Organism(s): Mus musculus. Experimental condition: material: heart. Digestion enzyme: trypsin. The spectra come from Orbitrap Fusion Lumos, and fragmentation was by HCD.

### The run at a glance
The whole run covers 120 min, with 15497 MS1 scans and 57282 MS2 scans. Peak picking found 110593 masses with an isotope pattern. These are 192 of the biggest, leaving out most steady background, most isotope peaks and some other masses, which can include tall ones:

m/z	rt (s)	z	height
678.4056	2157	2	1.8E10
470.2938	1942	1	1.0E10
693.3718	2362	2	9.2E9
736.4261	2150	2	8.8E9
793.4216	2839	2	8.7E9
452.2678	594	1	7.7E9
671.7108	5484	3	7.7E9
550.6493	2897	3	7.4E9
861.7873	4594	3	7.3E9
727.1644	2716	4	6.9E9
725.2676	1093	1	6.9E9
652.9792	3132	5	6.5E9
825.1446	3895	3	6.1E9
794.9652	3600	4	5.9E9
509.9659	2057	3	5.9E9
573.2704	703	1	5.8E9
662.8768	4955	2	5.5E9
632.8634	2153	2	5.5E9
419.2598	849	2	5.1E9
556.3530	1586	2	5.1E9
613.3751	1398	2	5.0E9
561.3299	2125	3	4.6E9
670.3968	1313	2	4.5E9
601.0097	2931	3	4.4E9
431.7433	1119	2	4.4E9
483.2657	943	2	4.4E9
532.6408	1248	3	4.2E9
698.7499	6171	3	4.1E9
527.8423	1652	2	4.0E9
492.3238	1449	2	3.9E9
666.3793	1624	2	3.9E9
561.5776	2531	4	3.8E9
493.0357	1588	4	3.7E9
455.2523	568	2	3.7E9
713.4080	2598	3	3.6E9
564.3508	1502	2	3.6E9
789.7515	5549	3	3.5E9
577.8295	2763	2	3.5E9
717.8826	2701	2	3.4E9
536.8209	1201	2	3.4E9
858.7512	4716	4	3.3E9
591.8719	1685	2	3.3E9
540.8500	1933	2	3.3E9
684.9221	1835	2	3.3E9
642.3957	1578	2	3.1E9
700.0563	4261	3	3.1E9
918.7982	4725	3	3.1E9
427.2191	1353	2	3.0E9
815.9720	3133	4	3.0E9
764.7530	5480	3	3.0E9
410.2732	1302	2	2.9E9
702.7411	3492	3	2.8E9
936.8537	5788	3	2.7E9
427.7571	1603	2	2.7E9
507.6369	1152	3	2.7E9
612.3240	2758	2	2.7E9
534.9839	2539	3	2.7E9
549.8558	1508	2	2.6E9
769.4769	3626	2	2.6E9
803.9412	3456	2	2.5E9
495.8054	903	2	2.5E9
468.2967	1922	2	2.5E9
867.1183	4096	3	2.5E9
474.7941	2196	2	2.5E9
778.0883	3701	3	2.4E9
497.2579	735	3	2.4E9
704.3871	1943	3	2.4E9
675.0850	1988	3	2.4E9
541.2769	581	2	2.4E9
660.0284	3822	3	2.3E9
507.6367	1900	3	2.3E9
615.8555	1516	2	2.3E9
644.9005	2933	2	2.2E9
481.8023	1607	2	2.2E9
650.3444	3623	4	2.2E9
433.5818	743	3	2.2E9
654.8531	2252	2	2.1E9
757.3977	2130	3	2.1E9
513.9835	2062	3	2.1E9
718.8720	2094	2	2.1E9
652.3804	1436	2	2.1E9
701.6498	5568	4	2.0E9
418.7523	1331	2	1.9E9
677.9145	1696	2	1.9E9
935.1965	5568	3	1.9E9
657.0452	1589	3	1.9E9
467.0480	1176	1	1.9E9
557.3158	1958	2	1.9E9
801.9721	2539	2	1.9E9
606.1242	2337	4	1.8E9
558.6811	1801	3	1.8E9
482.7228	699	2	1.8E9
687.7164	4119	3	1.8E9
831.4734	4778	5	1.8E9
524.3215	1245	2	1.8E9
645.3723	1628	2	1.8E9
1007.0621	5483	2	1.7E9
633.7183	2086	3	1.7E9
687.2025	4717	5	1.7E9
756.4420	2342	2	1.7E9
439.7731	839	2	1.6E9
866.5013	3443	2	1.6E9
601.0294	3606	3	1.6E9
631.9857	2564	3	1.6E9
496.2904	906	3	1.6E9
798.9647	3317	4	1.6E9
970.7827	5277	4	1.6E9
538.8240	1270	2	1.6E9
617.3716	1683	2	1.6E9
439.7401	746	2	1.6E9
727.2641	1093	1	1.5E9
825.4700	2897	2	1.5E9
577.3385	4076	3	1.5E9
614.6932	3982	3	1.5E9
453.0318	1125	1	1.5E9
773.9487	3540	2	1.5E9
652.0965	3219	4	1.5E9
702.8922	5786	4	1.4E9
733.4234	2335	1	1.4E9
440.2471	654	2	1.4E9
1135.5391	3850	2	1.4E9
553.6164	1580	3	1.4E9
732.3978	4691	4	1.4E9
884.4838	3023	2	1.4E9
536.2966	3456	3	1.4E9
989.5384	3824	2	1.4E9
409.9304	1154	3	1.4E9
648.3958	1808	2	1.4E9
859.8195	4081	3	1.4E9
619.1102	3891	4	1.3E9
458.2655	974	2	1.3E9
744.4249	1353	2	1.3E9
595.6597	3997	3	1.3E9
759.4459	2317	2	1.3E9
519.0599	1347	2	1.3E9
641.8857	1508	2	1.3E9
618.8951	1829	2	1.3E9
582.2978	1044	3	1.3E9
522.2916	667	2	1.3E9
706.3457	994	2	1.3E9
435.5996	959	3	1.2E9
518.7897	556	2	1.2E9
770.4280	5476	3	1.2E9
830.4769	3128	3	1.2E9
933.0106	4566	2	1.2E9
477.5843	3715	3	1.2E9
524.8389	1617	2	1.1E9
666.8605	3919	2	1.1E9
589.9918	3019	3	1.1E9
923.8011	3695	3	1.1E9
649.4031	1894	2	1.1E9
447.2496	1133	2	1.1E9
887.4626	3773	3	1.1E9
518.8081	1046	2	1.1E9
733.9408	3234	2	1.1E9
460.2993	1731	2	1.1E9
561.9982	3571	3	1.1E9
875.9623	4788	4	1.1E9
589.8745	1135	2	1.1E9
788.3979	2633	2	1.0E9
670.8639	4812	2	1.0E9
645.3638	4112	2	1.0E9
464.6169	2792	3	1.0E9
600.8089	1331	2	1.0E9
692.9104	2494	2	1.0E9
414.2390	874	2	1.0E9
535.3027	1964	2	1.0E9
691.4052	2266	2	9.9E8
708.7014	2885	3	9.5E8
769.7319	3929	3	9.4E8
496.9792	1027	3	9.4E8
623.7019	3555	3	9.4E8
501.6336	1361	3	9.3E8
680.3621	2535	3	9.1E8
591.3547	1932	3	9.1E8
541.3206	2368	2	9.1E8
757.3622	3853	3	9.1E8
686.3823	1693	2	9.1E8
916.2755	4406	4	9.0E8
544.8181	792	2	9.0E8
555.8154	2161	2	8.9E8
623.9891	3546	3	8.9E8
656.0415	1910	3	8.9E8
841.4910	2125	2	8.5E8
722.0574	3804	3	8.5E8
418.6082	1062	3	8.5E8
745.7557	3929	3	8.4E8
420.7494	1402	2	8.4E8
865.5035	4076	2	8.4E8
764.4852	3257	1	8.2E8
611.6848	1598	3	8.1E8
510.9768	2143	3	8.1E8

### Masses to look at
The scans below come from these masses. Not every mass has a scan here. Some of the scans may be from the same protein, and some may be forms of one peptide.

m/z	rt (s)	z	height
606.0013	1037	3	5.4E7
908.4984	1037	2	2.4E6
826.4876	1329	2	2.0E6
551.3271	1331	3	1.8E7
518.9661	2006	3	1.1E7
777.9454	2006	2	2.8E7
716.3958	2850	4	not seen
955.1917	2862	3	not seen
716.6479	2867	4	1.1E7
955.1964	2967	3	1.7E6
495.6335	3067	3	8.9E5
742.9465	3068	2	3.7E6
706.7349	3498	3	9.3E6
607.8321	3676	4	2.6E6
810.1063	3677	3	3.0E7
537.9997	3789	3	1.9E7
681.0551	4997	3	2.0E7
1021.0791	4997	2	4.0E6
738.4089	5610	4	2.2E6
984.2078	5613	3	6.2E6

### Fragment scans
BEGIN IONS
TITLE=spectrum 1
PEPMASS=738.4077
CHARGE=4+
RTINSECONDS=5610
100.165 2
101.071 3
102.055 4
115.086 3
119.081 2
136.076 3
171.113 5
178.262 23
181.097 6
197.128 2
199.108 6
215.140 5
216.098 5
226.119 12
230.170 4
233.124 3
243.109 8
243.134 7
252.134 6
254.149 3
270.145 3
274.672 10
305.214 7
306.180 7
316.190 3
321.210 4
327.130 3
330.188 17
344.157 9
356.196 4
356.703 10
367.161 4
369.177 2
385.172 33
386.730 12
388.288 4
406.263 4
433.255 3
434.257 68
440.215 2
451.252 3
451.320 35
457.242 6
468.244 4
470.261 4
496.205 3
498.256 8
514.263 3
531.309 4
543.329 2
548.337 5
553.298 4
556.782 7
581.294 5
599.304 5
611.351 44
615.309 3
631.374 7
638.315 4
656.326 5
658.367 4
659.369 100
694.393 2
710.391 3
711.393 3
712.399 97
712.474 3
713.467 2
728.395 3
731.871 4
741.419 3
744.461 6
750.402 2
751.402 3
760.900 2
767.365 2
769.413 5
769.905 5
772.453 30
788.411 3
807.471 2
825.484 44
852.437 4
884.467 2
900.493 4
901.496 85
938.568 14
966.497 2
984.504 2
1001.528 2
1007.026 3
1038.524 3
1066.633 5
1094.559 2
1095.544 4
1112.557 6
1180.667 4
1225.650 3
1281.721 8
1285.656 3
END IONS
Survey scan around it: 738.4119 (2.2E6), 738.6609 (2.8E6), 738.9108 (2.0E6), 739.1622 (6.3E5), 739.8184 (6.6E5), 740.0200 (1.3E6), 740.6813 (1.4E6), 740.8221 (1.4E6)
Plausible peptides:
1) (+304.21)-EPQIEPTADLTGITNQLITC(+57.02)K(+304.21) [99%]
From: Titin (Ttn, A2ASS6)
Peak assignments:
y1 451.320
y2 611.351
y2(2+) 306.180
y3 712.399
y3(2+) 356.703
y4 825.484
y5 938.568
y6 1066.633
y7 1180.667
y8 1281.721
b1 434.257
b2 531.309
b3 659.369
b4 772.453
b5 901.496
b9 1285.656
y3-H2O 694.393
y4-H2O 807.471
b5-NH3 884.467
a1 406.263
a3 631.374
a4 744.461
internal-GI 171.113
internal-PT-H2O 181.097
internal-LT-H2O 197.128
internal-PT 199.108
internal-LT 215.140
internal-TN 216.098
internal-PQ 226.119
internal-NQ 243.109
internal-IE 243.134
internal-PTA-H2O 252.134
internal-PTA 270.145
internal-TNQ 344.157
internal-NQL 356.196
internal-PTAD 385.172
internal-ITNQ 457.242
internal-PQIE 468.244
internal-PTADL 498.256
internal-PTADLT 599.304
imm. Q 101.071
imm. E 102.055
whole tag 305.214

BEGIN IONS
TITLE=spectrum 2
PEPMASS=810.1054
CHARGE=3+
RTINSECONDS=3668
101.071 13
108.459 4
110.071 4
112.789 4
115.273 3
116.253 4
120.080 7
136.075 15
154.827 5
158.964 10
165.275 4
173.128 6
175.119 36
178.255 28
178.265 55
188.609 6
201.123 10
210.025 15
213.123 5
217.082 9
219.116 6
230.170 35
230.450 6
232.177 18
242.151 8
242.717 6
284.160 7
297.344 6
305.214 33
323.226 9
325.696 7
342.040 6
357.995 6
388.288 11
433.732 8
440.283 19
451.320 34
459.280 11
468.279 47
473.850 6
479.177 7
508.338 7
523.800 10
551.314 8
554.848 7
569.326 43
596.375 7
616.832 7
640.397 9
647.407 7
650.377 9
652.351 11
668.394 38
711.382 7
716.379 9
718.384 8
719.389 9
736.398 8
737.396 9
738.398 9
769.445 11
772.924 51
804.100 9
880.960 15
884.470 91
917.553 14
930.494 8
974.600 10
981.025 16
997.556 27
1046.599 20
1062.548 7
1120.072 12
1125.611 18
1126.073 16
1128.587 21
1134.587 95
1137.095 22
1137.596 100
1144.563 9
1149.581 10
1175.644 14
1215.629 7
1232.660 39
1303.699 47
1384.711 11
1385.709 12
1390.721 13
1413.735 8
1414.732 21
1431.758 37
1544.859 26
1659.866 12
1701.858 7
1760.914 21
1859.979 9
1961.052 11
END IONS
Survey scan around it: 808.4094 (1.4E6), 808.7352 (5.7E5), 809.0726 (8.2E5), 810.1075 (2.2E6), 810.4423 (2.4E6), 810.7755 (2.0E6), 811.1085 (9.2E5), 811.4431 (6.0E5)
Plausible peptides:
1) (+304.21)-YTVTDLQAGEEYK(+304.21)FR [99%]
From: Titin (Ttn, A2ASS6)
Peak assignments:
y1 175.119
y4 917.553
y4(2+) 459.280
y5 1046.599
y5(2+) 523.800
y6 1175.644
y7 1232.660
y7(2+) 616.832
y8 1303.699
y8(2+) 652.351
y9 1431.758
y9(2+) 716.379
y10(2+) 772.924
y11 1659.866
y12 1760.914
y12(2+) 880.960
y13 1859.979
y13(2+) 930.494
y14 1961.052
y14(2+) 981.025
b1 468.279
b2 569.326
b3 668.394
b4 769.445
b5 884.470
b6 997.556
b7 1125.611
y7-NH3 1215.629
y9-H2O 1413.735
y9-NH3 1414.732
b2-H2O 551.314
b3-H2O 650.377
a1 440.283
a3 640.397
prec-H2O(3+) 804.100
internal-TV-CO 173.128
internal-TV 201.123
internal-TD 217.082
internal-LQ 242.151
internal-GEEY 479.177
internal-YK(+304.21) 596.375
imm. Q 101.071
imm. F 120.080
imm. Y 136.075
whole tag 305.214

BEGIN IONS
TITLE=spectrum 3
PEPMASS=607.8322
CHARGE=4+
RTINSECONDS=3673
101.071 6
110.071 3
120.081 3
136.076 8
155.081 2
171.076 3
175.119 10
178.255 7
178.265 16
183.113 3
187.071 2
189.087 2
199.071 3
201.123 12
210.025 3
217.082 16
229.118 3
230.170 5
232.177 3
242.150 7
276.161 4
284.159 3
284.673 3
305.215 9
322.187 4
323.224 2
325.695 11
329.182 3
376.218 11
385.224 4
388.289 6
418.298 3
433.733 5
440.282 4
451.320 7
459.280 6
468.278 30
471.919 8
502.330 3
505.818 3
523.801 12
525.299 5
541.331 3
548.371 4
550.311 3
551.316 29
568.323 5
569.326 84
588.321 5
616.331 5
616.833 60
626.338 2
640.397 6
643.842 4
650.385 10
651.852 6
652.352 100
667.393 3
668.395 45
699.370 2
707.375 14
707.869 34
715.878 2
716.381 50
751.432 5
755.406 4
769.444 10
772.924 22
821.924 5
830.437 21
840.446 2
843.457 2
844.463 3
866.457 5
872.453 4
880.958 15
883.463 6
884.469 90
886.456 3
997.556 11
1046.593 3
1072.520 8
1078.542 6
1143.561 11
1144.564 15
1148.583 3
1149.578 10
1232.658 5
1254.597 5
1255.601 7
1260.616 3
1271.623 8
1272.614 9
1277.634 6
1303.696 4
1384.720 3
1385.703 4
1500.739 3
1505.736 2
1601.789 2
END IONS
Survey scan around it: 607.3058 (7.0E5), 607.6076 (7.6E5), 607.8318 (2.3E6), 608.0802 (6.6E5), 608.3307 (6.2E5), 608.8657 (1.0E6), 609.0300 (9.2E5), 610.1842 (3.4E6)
The same neutral mass as scan 2, in a different charge state and at about the same time. Shared peaks include scan 2's y5(2+), y7, y7(2+), y8, y8(2+), y9(2+), y10(2+) and y12(2+).
Plausible peptides:
1) (+304.21)-YTVTDLQAGEEYK(+304.21)FR [99%]
From: Titin (Ttn, A2ASS6)
Peak assignments:
y1 175.119
y2 322.187
y4(2+) 459.280
y5 1046.593
y5(2+) 523.801
y6(2+) 588.321
y7 1232.658
y7(2+) 616.833
y8 1303.696
y8(2+) 652.352
y9(2+) 716.381
y10(2+) 772.924
y11(2+) 830.437
y12(2+) 880.958
b1 468.278
b2 569.326
b3 668.395
b4 769.444
b5 884.469
b6 997.556
y8-NH3(2+) 643.842
y9-H2O(2+) 707.375
y9-NH3(2+) 707.869
y11-NH3(2+) 821.924
y12-NH3(2+) 872.453
b2-H2O 551.316
b3-H2O 650.385
b4-H2O 751.432
b5-H2O 866.457
a1 440.282
a2 541.331
a3 640.397
internal-TV-H2O 183.113
internal-GE 187.071
internal-TD-CO 189.087
internal-TD-H2O 199.071
internal-TV 201.123
internal-TD 217.082
internal-DL 229.118
internal-LQ 242.150
imm. Q 101.071
imm. F 120.081
imm. Y 136.076
whole tag 305.215

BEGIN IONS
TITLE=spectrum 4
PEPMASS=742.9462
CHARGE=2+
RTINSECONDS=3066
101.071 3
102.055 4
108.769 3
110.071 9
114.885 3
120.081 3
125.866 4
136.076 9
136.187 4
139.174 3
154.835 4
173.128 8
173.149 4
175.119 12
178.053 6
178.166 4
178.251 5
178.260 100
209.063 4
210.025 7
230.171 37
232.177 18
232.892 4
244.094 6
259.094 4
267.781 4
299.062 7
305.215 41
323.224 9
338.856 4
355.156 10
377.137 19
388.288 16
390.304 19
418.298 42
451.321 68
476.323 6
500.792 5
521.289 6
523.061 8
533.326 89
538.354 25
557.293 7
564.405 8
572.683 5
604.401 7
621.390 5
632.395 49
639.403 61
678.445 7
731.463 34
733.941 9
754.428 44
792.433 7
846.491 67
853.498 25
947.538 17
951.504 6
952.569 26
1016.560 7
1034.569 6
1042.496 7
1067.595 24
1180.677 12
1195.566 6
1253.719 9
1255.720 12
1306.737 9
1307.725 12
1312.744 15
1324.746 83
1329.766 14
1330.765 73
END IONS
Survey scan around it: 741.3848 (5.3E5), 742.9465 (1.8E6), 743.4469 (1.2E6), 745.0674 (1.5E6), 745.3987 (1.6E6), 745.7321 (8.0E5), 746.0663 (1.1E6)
Plausible peptides:
1) (+304.21)-LDVVDTSK(+304.21) [99%]
From: Titin (Ttn, A2ASS6)
Peak assignments:
y1 451.321
y2 538.354
y3 639.403
y4 754.428
y5 853.498
y6 952.569
y7 1067.595
b1 418.298
b2 533.326
b3 632.395
b4 731.463
b5 846.491
b6 947.538
b7 1034.569
y3-H2O 621.390
b7-H2O 1016.560
a1 390.304
a3 604.401
prec-H2O(2+) 733.941
whole tag 305.215

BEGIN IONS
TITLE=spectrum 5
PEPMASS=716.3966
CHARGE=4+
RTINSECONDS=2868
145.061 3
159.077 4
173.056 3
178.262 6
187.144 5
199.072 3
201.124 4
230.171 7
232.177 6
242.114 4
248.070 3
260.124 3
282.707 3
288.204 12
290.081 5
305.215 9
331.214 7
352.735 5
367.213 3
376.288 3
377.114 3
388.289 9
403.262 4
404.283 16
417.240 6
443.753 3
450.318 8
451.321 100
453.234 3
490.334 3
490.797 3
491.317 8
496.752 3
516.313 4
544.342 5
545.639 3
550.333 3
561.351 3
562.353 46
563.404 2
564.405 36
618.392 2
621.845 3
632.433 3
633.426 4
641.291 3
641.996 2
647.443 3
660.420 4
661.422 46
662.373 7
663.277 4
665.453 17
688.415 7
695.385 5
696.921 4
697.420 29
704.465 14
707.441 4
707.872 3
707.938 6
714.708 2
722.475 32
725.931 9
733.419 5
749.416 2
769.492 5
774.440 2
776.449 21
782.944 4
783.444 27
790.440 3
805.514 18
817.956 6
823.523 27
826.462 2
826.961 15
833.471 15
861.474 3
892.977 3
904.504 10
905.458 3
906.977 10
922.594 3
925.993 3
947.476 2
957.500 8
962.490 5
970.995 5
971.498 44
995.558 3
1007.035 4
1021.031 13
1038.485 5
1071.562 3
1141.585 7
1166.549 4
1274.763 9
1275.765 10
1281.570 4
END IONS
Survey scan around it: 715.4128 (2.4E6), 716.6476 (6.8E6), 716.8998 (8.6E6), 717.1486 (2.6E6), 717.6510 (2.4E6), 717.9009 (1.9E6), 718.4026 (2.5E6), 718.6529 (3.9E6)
Plausible peptides:
1) (+304.21)-VSAVNGAGK(+304.21)GDSC(+57.02)EVTGTIK(+304.21) [90%]
From: Titin (Ttn, A2ASS6)
Peak assignments:
y1 451.321
y2 564.405
y2(2+) 282.707
y3 665.453
y4 722.475
y5 823.523
y6 922.594
b1 404.283
b2 491.317
b3 562.353
b4 661.422
b12(2+) 826.462
y3-H2O 647.443
y4-H2O 704.465
y4-H2O(2+) 352.735
y5-H2O 805.514
y5-H2O(2+) 403.262
b3-H2O 544.342
b9-NH3(2+) 688.415
b11-NH3(2+) 774.440
b12-NH3(2+) 817.956
b14-NH3(2+) 962.490
b18-NH3(2+) 1141.585
a1 376.288
a4 633.426
internal-GD-CO 145.061
internal-SA 159.077
internal-GD 173.056
internal-VT 201.124
internal-TGT-H2O 242.114
internal-SC(+57.02) 248.070
internal-TGT 260.124
internal-C(+57.02)E 290.081
internal-SC(+57.02)E 377.114
internal-GK(+304.21) 490.334
internal-GAGK(+304.21) 618.392
whole tag 305.215

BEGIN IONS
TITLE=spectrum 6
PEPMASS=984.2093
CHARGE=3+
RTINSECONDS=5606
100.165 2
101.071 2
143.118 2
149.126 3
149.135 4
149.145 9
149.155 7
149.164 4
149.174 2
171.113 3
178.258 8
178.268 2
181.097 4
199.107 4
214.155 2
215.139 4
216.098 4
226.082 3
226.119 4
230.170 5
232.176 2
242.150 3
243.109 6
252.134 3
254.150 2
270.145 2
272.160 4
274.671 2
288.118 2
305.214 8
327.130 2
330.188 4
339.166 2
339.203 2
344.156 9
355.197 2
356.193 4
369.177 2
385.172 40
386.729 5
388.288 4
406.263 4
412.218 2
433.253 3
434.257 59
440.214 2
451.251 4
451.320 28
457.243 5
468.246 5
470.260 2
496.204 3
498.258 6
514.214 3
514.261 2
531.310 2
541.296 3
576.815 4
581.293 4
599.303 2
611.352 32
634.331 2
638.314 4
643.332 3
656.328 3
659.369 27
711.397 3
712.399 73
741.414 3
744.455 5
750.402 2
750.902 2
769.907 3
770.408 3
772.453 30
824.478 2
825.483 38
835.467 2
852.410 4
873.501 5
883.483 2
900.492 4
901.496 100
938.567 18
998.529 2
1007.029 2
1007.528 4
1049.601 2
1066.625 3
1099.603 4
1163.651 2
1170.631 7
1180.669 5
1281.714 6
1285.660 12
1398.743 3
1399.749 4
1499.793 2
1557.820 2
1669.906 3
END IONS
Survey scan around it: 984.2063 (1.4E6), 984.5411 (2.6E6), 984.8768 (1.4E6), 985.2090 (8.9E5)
Same neutral mass as scan 1, in a different charge state and at about the same time. Shared peaks include that scan's y1, y2, y3, y4, y5, y6, y7 and y8.
Plausible peptides:
1) (+304.21)-EPQIEPTADLTGITNQLITC(+57.02)K(+304.21) [99%]
From: Titin (Ttn, A2ASS6)
Peak assignments:
y1 451.320
y2 611.352
y3 712.399
y4 825.483
y5 938.567
y6 1066.625
y7 1180.669
y8 1281.714
b1 434.257
b2 531.310
b3 659.369
b4 772.453
b5 901.496
b7 1099.603
b8 1170.631
b9 1285.660
b10 1398.743
b11 1499.793
b13 1669.906
y6-NH3 1049.601
y7-NH3 1163.651
y12-H2O(2+) 824.478
b5-H2O 883.483
a1 406.263
a4 744.455
a5 873.501
internal-GI-CO 143.118
internal-GI 171.113
internal-PT-H2O 181.097
internal-PT 199.107
internal-QI-CO 214.155
internal-LT 215.139
internal-TN 216.098
internal-PQ 226.119
internal-QI 242.150
internal-NQ 243.109
internal-PTA-H2O 252.134
internal-LTG-H2O 254.150
internal-PTA 270.145
internal-LTG 272.160
internal-TAD 288.118
internal-PQI 339.203
internal-TNQ 344.156
internal-NQL 356.193
internal-PTAD 385.172
internal-ITNQ 457.243
internal-PQIE 468.246
internal-PTADL 498.258
internal-PTADLT 599.303
imm. Q 101.071
whole tag 305.214
b10 13C 1399.749

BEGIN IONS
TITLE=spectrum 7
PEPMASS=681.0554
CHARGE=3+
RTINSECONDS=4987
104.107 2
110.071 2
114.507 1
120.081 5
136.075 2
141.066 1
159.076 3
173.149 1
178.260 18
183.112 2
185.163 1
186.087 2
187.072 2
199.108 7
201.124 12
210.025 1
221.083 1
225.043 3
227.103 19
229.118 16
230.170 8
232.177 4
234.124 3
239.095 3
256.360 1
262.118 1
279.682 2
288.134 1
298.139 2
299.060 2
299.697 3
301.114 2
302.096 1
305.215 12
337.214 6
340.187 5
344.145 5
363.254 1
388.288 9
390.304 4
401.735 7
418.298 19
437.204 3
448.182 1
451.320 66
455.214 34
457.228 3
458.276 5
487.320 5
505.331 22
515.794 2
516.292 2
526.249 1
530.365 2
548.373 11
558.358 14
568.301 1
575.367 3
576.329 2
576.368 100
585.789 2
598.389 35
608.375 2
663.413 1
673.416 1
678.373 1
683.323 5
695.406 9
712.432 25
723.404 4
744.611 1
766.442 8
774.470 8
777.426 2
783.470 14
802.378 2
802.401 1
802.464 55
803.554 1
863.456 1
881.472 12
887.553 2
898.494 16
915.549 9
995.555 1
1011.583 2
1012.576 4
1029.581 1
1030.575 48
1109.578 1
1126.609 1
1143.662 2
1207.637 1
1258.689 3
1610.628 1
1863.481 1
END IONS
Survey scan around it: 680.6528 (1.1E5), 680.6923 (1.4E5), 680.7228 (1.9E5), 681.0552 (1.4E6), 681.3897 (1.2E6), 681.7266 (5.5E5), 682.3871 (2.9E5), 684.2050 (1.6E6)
Plausible peptides:
1) (+304.21)-LSAPELDIDANFK(+304.21) [99%]
From: Titin (Ttn, A2ASS6)
Peak assignments:
y1 451.320
y2 598.389
y2(2+) 299.697
y3 712.432
y4 783.470
y5 898.494
y6 1011.583
y7 1126.609
b1 418.298
b2 505.331
b3 576.368
b4 673.416
b5 802.464
b6 915.549
b7 1030.575
b8 1143.662
b9 1258.689
y3-NH3 695.406
y4-NH3 766.442
y5-NH3 881.472
y7-NH3 1109.578
b2-H2O 487.320
b3-H2O 558.358
a1 390.304
a3 548.373
a5 774.470
a6 887.553
internal-SA-H2O 141.066
internal-SA 159.076
internal-AN 186.087
internal-DA 187.072
internal-PE-CO 199.108
internal-LD-CO 201.124
internal-PE 227.103
internal-LD 229.118
internal-NF-CO 234.124
internal-NF 262.118
internal-APE 298.139
internal-DAN 301.114
internal-PEL 340.187
internal-DID 344.145
internal-DANF 448.182
internal-PELD 455.214
internal-LDID 457.228
internal-PELDI 568.301
internal-PELDID 683.323
imm. F 120.081
whole tag 305.215

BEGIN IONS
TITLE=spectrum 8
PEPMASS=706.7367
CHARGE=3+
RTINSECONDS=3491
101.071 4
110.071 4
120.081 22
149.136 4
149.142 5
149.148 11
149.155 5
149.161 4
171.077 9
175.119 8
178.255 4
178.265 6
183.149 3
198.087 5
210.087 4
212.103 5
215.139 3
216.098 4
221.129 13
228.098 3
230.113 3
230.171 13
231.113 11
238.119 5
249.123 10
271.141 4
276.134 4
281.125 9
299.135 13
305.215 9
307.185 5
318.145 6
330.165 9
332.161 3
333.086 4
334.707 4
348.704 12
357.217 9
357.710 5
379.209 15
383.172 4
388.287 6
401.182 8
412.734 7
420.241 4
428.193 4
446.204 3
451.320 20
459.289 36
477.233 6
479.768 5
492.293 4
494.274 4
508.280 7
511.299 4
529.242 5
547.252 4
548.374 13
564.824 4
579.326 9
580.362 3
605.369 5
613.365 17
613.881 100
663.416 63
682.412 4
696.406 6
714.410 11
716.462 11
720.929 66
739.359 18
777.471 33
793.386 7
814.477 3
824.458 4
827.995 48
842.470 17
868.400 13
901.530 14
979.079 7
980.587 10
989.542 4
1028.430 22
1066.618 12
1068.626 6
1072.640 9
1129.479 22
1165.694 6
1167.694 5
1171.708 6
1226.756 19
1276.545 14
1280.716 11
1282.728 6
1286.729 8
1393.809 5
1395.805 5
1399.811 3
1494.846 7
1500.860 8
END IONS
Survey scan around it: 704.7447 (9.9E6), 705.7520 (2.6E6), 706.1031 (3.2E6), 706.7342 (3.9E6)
Plausible peptides:
1) AGSTFTIDVPISGRPAPK(+304.21) [99%]
From: Titin (Ttn, A2ASS6)
Peak assignments:
y1 451.320
y2 548.374
y4 716.462
y9 1226.756
y9(2+) 613.881
y10(2+) 663.416
y11(2+) 720.929
y12(2+) 777.471
y13(2+) 827.995
y14(2+) 901.530
b3 216.098
y9-NH3(2+) 605.369
b3-H2O 198.087
b4-H2O 299.135
b5-H2O 446.204
b6-H2O 547.252
a2 101.071
internal-TI 215.139
internal-TF-CO 221.129
internal-TF-H2O 231.113
internal-TF 249.123
internal-TID 330.165
internal-FTID 477.233
internal-PISGR 511.299
imm. F 120.081
whole tag 305.215

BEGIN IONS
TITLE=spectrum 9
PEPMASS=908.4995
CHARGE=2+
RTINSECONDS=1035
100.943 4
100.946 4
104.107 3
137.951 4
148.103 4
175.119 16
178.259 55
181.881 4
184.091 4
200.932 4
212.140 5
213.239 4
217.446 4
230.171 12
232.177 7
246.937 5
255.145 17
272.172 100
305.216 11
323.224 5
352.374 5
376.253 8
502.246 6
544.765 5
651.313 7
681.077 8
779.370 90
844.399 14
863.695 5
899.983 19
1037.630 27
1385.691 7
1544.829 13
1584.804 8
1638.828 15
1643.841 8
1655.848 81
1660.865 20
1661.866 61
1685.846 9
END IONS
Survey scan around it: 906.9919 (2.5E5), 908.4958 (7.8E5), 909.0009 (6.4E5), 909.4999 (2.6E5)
Plausible peptides:
1) (+304.21)-AK(+304.21)NDAGYSEPR [99%]
From: Titin (Ttn, A2ASS6)
Peak assignments:
y1 175.119
y2 272.172
y5 651.313
y7 779.370
b1 376.253
b4 1037.630
b9 1544.829
y2-NH3 255.145
prec-NH3(2+) 899.983
whole tag 305.216

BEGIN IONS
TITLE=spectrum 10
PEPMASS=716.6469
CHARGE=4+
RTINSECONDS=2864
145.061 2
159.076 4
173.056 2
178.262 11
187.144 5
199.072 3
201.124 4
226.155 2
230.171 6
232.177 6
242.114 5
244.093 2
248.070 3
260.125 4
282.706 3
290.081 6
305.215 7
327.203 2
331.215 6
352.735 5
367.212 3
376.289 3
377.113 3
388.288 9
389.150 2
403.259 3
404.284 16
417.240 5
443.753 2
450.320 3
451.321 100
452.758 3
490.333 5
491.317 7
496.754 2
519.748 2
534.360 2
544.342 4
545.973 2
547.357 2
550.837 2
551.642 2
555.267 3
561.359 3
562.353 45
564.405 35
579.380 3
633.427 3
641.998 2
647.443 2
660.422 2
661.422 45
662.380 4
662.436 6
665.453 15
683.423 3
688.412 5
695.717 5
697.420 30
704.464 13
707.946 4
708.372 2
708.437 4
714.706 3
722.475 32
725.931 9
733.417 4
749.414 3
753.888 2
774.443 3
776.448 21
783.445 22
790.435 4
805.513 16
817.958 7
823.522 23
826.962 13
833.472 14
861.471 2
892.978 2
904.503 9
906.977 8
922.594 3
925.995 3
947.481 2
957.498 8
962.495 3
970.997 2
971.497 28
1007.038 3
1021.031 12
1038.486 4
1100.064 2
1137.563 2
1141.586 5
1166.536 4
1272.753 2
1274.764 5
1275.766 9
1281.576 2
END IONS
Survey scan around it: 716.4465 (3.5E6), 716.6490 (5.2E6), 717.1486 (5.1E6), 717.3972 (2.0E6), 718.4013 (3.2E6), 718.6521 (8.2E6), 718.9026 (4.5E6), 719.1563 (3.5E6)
Relative to scan 5, the neutral mass is about 1.00 Da heavier. Recurring here: scan 5's b4, y1, y2, y2(2+), y3, y4, y5 and y6. Moved by the same mass, divided by the ion's charge: that scan's b12(2+) to 826.962.
Plausible peptides:
1) (+304.21)-VSAVN(+0.98)GAGK(+304.21)GDSC(+57.02)EVTGTIK(+304.21) [99%]
From: Titin (Ttn, A2ASS6)
Peak assignments:
y1 451.321
y2 564.405
y2(2+) 282.706
y3 665.453
y4 722.475
y5 823.522
y6 922.594
b1 404.284
b2 491.317
b3 562.353
b4 661.422
b5 776.448
b6 833.472
b7 904.503
b9(2+) 697.420
b10(2+) 725.931
b11(2+) 783.445
b12(2+) 826.962
b13(2+) 906.977
b14(2+) 971.497
b15(2+) 1021.031
b17(2+) 1100.064
y3-H2O 647.443
y4-H2O 704.464
y4-H2O(2+) 352.735
y5-H2O 805.513
y5-H2O(2+) 403.259
b3-H2O 544.342
b9-H2O(2+) 688.412
b11-H2O(2+) 774.443
b12-H2O(2+) 817.958
b14-H2O(2+) 962.495
b18-H2O(2+) 1141.586
a1 376.289
a3 534.360
a4 633.427
internal-N(+0.98)G-CO 145.061
internal-SA 159.076
internal-N(+0.98)G 173.056
internal-VT 201.124
internal-TGT-H2O 242.114
internal-N(+0.98)GA 244.093
internal-SC(+57.02) 248.070
internal-TGT 260.125
internal-C(+57.02)E 290.081
internal-SC(+57.02)E 377.113
internal-C(+57.02)EV 389.150
internal-GK(+304.21) 490.333
internal-GK(+304.21)G 547.357
internal-GK(+304.21)GD 662.380
whole tag 305.215

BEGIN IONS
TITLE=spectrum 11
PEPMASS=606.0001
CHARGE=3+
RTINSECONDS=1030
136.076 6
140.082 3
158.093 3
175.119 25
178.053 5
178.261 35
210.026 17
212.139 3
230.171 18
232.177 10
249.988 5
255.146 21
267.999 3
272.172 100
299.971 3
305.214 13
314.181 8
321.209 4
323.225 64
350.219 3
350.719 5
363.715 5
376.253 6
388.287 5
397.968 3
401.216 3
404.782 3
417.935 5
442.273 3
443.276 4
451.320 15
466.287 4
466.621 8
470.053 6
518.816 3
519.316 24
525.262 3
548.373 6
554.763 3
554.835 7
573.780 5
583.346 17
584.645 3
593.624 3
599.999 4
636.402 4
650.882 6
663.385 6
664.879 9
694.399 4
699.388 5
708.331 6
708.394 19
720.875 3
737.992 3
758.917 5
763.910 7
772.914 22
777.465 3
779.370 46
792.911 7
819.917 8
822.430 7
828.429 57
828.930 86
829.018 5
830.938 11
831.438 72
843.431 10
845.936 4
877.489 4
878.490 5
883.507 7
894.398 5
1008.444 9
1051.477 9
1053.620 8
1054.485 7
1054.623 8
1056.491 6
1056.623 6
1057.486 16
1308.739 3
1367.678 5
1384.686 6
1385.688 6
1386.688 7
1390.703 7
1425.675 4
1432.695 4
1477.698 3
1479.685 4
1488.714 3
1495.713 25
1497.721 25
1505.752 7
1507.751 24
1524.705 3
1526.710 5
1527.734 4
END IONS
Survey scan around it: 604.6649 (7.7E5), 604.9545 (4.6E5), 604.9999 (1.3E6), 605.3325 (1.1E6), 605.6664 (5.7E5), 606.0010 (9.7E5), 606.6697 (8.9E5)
Same neutral mass as scan 9, in a different charge state and at about the same time. The peaks in common include scan 9's b1, y1, y2 and y7.
Plausible peptides:
1) (+304.21)-AK(+304.21)NDAGYSEPR [99%]
From: Titin (Ttn, A2ASS6)
Peak assignments:
y1 175.119
y2 272.172
y3 401.216
y6 708.331
y7 779.370
y8 894.398
y9 1008.444
y10(2+) 720.875
b1 376.253
b2(2+) 404.782
b4(2+) 519.316
b5(2+) 554.835
b6(2+) 583.346
b7(2+) 664.879
b8(2+) 708.394
b9(2+) 772.914
y1-NH3 158.093
y2-NH3 255.146
b8-H2O(2+) 699.388
b9-H2O(2+) 763.910
prec-H2O(3+) 599.999
imm. Y 136.076
whole tag 305.214

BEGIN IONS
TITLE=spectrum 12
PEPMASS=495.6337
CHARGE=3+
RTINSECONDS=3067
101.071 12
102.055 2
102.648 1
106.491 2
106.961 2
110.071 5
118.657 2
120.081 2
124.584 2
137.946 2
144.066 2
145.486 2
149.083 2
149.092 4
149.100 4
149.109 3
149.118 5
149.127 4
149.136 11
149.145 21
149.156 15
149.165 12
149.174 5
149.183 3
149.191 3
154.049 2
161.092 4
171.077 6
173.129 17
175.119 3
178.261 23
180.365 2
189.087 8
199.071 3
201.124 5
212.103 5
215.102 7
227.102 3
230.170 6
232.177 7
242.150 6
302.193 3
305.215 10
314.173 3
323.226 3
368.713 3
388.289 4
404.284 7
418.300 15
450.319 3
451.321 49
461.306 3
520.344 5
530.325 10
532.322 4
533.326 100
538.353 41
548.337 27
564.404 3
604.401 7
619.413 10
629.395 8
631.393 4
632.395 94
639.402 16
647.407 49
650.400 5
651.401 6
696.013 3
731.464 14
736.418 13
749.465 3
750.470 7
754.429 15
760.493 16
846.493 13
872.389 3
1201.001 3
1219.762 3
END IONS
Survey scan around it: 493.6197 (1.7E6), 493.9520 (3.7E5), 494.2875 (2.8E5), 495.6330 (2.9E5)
Same neutral mass as scan 4, at another charge and at about the same time. The peaks in common include that scan's b2, b3, b4, b5, y1, y2, y3 and y4.
Plausible peptides:
1) (+304.21)-LDVVDTSK(+304.21) [99%]
From: Titin (Ttn, A2ASS6)
Peak assignments:
y1 451.321
y2 538.353
y3 639.402
y4 754.429
b1 418.300
b2 533.326
b3 632.395
b4 731.464
b5 846.493
y2-H2O 520.344
y4-H2O 736.418
y4-H2O(2+) 368.713
a3 604.401
internal-TS-CO 161.092
internal-TS-H2O 171.077
internal-TS 189.087
internal-DV 215.102
internal-DVV 314.173
whole tag 305.215

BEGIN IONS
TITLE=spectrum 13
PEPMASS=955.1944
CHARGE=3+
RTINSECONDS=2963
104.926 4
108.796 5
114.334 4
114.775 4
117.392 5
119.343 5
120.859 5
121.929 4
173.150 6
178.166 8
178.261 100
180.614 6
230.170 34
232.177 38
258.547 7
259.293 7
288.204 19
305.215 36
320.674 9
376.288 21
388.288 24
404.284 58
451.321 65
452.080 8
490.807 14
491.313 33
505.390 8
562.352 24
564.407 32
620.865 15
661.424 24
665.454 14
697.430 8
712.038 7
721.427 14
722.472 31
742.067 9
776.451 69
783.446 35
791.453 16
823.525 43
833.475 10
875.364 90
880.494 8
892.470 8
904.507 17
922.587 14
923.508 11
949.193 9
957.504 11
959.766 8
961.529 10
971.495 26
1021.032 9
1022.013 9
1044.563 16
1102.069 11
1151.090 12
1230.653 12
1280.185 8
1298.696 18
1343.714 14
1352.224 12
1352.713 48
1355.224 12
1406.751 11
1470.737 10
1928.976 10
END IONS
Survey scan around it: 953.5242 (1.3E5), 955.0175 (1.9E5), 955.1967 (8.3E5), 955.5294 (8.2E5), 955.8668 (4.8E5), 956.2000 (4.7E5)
The same neutral mass as scan 10, in a different charge state, but 2 min later. Recurring here: that scan's b14(2+), b15(2+), y1, y2, y3, y4, y5 and y6.
Plausible peptides:
1) (+304.21)-VSAVN(+0.98)GAGK(+304.21)GDSC(+57.02)EVTGTIK(+304.21) [99%]
From: Titin (Ttn, A2ASS6)
Peak assignments:
y1 451.321
y2 564.407
y3 665.454
y4 722.472
y5 823.525
y6 922.587
y9 1298.696
y11 1470.737
y15(2+) 1044.563
y16(2+) 1102.069
y19(2+) 1230.653
b1 404.284
b2 491.313
b3 562.352
b4 661.424
b5 776.451
b6 833.475
b7 904.507
b8 961.529
b9(2+) 697.430
b11(2+) 783.446
b14(2+) 971.495
b15(2+) 1021.032
a1 376.288
prec-H2O(3+) 949.193
whole tag 305.215

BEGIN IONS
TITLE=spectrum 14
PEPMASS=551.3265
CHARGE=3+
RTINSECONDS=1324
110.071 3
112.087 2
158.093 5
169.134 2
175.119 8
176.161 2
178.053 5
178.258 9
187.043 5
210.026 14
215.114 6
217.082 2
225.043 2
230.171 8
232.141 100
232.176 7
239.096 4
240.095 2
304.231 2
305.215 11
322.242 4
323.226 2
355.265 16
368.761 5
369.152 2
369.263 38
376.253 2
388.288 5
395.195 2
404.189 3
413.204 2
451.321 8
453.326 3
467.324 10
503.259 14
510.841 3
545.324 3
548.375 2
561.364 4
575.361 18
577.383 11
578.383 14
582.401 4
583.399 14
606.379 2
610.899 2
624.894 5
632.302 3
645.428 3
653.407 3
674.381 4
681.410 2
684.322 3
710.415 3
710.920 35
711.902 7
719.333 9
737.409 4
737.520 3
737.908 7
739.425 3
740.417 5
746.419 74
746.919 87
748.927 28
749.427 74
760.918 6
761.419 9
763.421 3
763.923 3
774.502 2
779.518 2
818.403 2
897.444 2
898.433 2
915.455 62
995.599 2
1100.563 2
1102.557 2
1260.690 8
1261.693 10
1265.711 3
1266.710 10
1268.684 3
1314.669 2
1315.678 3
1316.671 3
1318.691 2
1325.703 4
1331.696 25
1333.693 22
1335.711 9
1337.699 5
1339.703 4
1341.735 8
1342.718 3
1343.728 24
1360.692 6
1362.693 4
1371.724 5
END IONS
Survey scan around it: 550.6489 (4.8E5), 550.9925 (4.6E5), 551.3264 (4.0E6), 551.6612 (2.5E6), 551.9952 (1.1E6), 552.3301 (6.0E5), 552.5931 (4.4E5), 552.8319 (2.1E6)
Plausible peptides:
1) (+304.21)-K(+304.21)PVSEVGDGR [99%]
From: Titin (Ttn, A2ASS6)
Peak assignments:
y1 175.119
y2 232.141
y4 404.189
y5 503.259
y6 632.302
y7 719.333
y8 818.403
y9 915.455
b1 737.520
b1(2+) 369.263
b3(2+) 467.324
b4(2+) 510.841
b5(2+) 575.361
b6(2+) 624.894
b7(2+) 653.407
b8(2+) 710.920
b9(2+) 739.425
y1-NH3 158.093
y2-NH3 215.114
y9-H2O 897.444
y9-NH3 898.433
prec-H2O(3+) 545.324
internal-PVSE 413.204
imm. R-NH3 112.087
whole tag 305.215

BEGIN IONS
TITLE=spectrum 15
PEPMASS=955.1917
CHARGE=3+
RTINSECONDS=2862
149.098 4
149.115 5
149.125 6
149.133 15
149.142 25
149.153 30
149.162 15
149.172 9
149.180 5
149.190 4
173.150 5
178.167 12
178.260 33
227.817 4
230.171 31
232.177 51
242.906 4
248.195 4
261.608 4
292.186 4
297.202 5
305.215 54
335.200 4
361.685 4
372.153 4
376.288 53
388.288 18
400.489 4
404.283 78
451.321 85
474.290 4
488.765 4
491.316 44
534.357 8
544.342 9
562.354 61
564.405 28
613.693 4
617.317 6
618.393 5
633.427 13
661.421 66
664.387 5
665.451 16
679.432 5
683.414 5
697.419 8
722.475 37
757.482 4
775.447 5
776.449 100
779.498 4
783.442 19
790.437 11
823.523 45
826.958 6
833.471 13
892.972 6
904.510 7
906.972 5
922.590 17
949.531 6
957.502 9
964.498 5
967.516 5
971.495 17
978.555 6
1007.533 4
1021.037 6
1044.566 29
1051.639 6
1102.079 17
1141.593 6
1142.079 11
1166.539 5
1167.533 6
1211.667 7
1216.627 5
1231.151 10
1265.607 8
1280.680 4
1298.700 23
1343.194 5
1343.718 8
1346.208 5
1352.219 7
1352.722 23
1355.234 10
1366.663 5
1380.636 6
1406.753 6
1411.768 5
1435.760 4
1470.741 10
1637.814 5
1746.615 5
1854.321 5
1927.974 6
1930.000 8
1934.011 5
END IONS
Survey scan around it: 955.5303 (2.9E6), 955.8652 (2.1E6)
Same neutral mass as scan 10, in a different charge state and at about the same time. Recurring here: scan 10's b14(2+), b15(2+), y1, y2, y3, y4, y5 and y6.
Plausible peptides:
1) (+304.21)-VSAVN(+0.98)GAGK(+304.21)GDSC(+57.02)EVTGTIK(+304.21) [99%]
From: Titin (Ttn, A2ASS6)
Peak assignments:
y1 451.321
y2 564.405
y3 665.451
y4 722.475
y5 823.523
y6 922.590
y7 1051.639
y8 1211.667
y9 1298.700
y11 1470.741
y15(2+) 1044.566
y16(2+) 1102.079
b1 404.283
b2 491.316
b3 562.354
b4 661.421
b5 776.449
b6 833.471
b7 904.510
b9(2+) 697.419
b11(2+) 783.442
b12(2+) 826.958
b13(2+) 906.972
b14(2+) 971.495
b15(2+) 1021.037
y9-H2O 1280.680
y14-NH3(2+) 1007.533
b3-H2O 544.342
b18-H2O(2+) 1141.593
b18-NH3(2+) 1142.079
a1 376.288
a3 534.357
a4 633.427
internal-GAGK(+304.21) 618.393
whole tag 305.215

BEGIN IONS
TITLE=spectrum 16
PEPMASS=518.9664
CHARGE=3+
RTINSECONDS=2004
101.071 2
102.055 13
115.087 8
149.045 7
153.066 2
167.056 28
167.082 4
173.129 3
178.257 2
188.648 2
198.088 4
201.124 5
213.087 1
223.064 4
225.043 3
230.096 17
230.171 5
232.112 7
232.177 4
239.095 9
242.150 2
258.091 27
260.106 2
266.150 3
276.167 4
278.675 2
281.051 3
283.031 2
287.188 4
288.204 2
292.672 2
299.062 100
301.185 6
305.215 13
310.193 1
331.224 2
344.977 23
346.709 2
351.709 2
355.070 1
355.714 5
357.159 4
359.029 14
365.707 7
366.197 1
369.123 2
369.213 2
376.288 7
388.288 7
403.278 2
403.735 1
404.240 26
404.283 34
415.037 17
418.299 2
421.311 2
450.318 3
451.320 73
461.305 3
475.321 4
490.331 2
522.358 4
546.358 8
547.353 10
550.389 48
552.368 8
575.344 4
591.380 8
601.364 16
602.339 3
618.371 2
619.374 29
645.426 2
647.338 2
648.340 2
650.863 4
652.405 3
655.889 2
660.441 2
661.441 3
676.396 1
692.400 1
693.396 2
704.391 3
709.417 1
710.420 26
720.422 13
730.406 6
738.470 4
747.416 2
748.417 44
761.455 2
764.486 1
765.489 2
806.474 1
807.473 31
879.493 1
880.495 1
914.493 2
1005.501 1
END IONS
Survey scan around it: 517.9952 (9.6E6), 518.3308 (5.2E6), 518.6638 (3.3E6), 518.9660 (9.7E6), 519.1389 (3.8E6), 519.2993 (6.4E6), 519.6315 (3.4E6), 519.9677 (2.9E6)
Plausible peptides:
1) (+304.21)-VNTEPC(+57.02)VK(+304.21) [99%]
From: Titin (Ttn, A2ASS6)
Peak assignments:
y1 451.320
y2 550.389
y3 710.420
y3(2+) 355.714
y4 807.473
y4(2+) 404.240
b1 404.283
b3 619.374
b4 748.417
b6 1005.501
y3-NH3 693.396
b3-H2O 601.364
b4-H2O 730.406
a1 376.288
a2 490.331
a3 591.380
a4 720.422
internal-PC(+57.02)-CO 230.096
internal-C(+57.02)V-CO 232.112
internal-PC(+57.02) 258.091
internal-C(+57.02)V 260.106
internal-PC(+57.02)V 357.159
imm. E 102.055
whole tag 305.215

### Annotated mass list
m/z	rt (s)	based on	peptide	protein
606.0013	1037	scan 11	(+304.21)-AK(+304.21)NDAGYSEPR	Ttn
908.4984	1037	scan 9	(+304.21)-AK(+304.21)NDAGYSEPR	Ttn
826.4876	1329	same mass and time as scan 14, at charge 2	(+304.21)-K(+304.21)PVSEVGDGR	Ttn
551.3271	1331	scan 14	(+304.21)-K(+304.21)PVSEVGDGR	Ttn
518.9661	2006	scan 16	(+304.21)-VNTEPC(+57.02)VK(+304.21)	Ttn
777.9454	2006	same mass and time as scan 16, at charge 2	(+304.21)-VNTEPC(+57.02)VK(+304.21)	Ttn
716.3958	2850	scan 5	(+304.21)-VSAVNGAGK(+304.21)GDSC(+57.02)EVTGTIK(+304.21)	Ttn
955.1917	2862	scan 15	(+304.21)-VSAVN(+0.98)GAGK(+304.21)GDSC(+57.02)EVTGTIK(+304.21)	Ttn
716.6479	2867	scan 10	(+304.21)-VSAVN(+0.98)GAGK(+304.21)GDSC(+57.02)EVTGTIK(+304.21)	Ttn
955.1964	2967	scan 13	(+304.21)-VSAVN(+0.98)GAGK(+304.21)GDSC(+57.02)EVTGTIK(+304.21)	Ttn
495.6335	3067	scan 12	(+304.21)-LDVVDTSK(+304.21)	Ttn
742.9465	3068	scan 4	(+304.21)-LDVVDTSK(+304.21)	Ttn
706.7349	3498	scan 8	AGSTFTIDVPISGRPAPK(+304.21)	Ttn
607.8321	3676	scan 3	(+304.21)-YTVTDLQAGEEYK(+304.21)FR	Ttn
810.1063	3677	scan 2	(+304.21)-YTVTDLQAGEEYK(+304.21)FR	Ttn
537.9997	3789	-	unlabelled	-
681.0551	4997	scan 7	(+304.21)-LSAPELDIDANFK(+304.21)	Ttn
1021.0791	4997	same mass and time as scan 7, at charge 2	(+304.21)-LSAPELDIDANFK(+304.21)	Ttn
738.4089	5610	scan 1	(+304.21)-EPQIEPTADLTGITNQLITC(+57.02)K(+304.21)	Ttn
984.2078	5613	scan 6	(+304.21)-EPQIEPTADLTGITNQLITC(+57.02)K(+304.21)	Ttn

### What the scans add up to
- Scans 1, 2, 3, 4, 5, 6, 7, 8, 9, 10, 11, 12, 13, 14, 15 and 16: 9 peptides of Titin (Ttn, A2ASS6). These scans cover residues 30092-30099, 30102-30136, 30141-30153, 30341-30348, 30409-30419, 30429-30467 and 30767-30776 of its 35213 residues.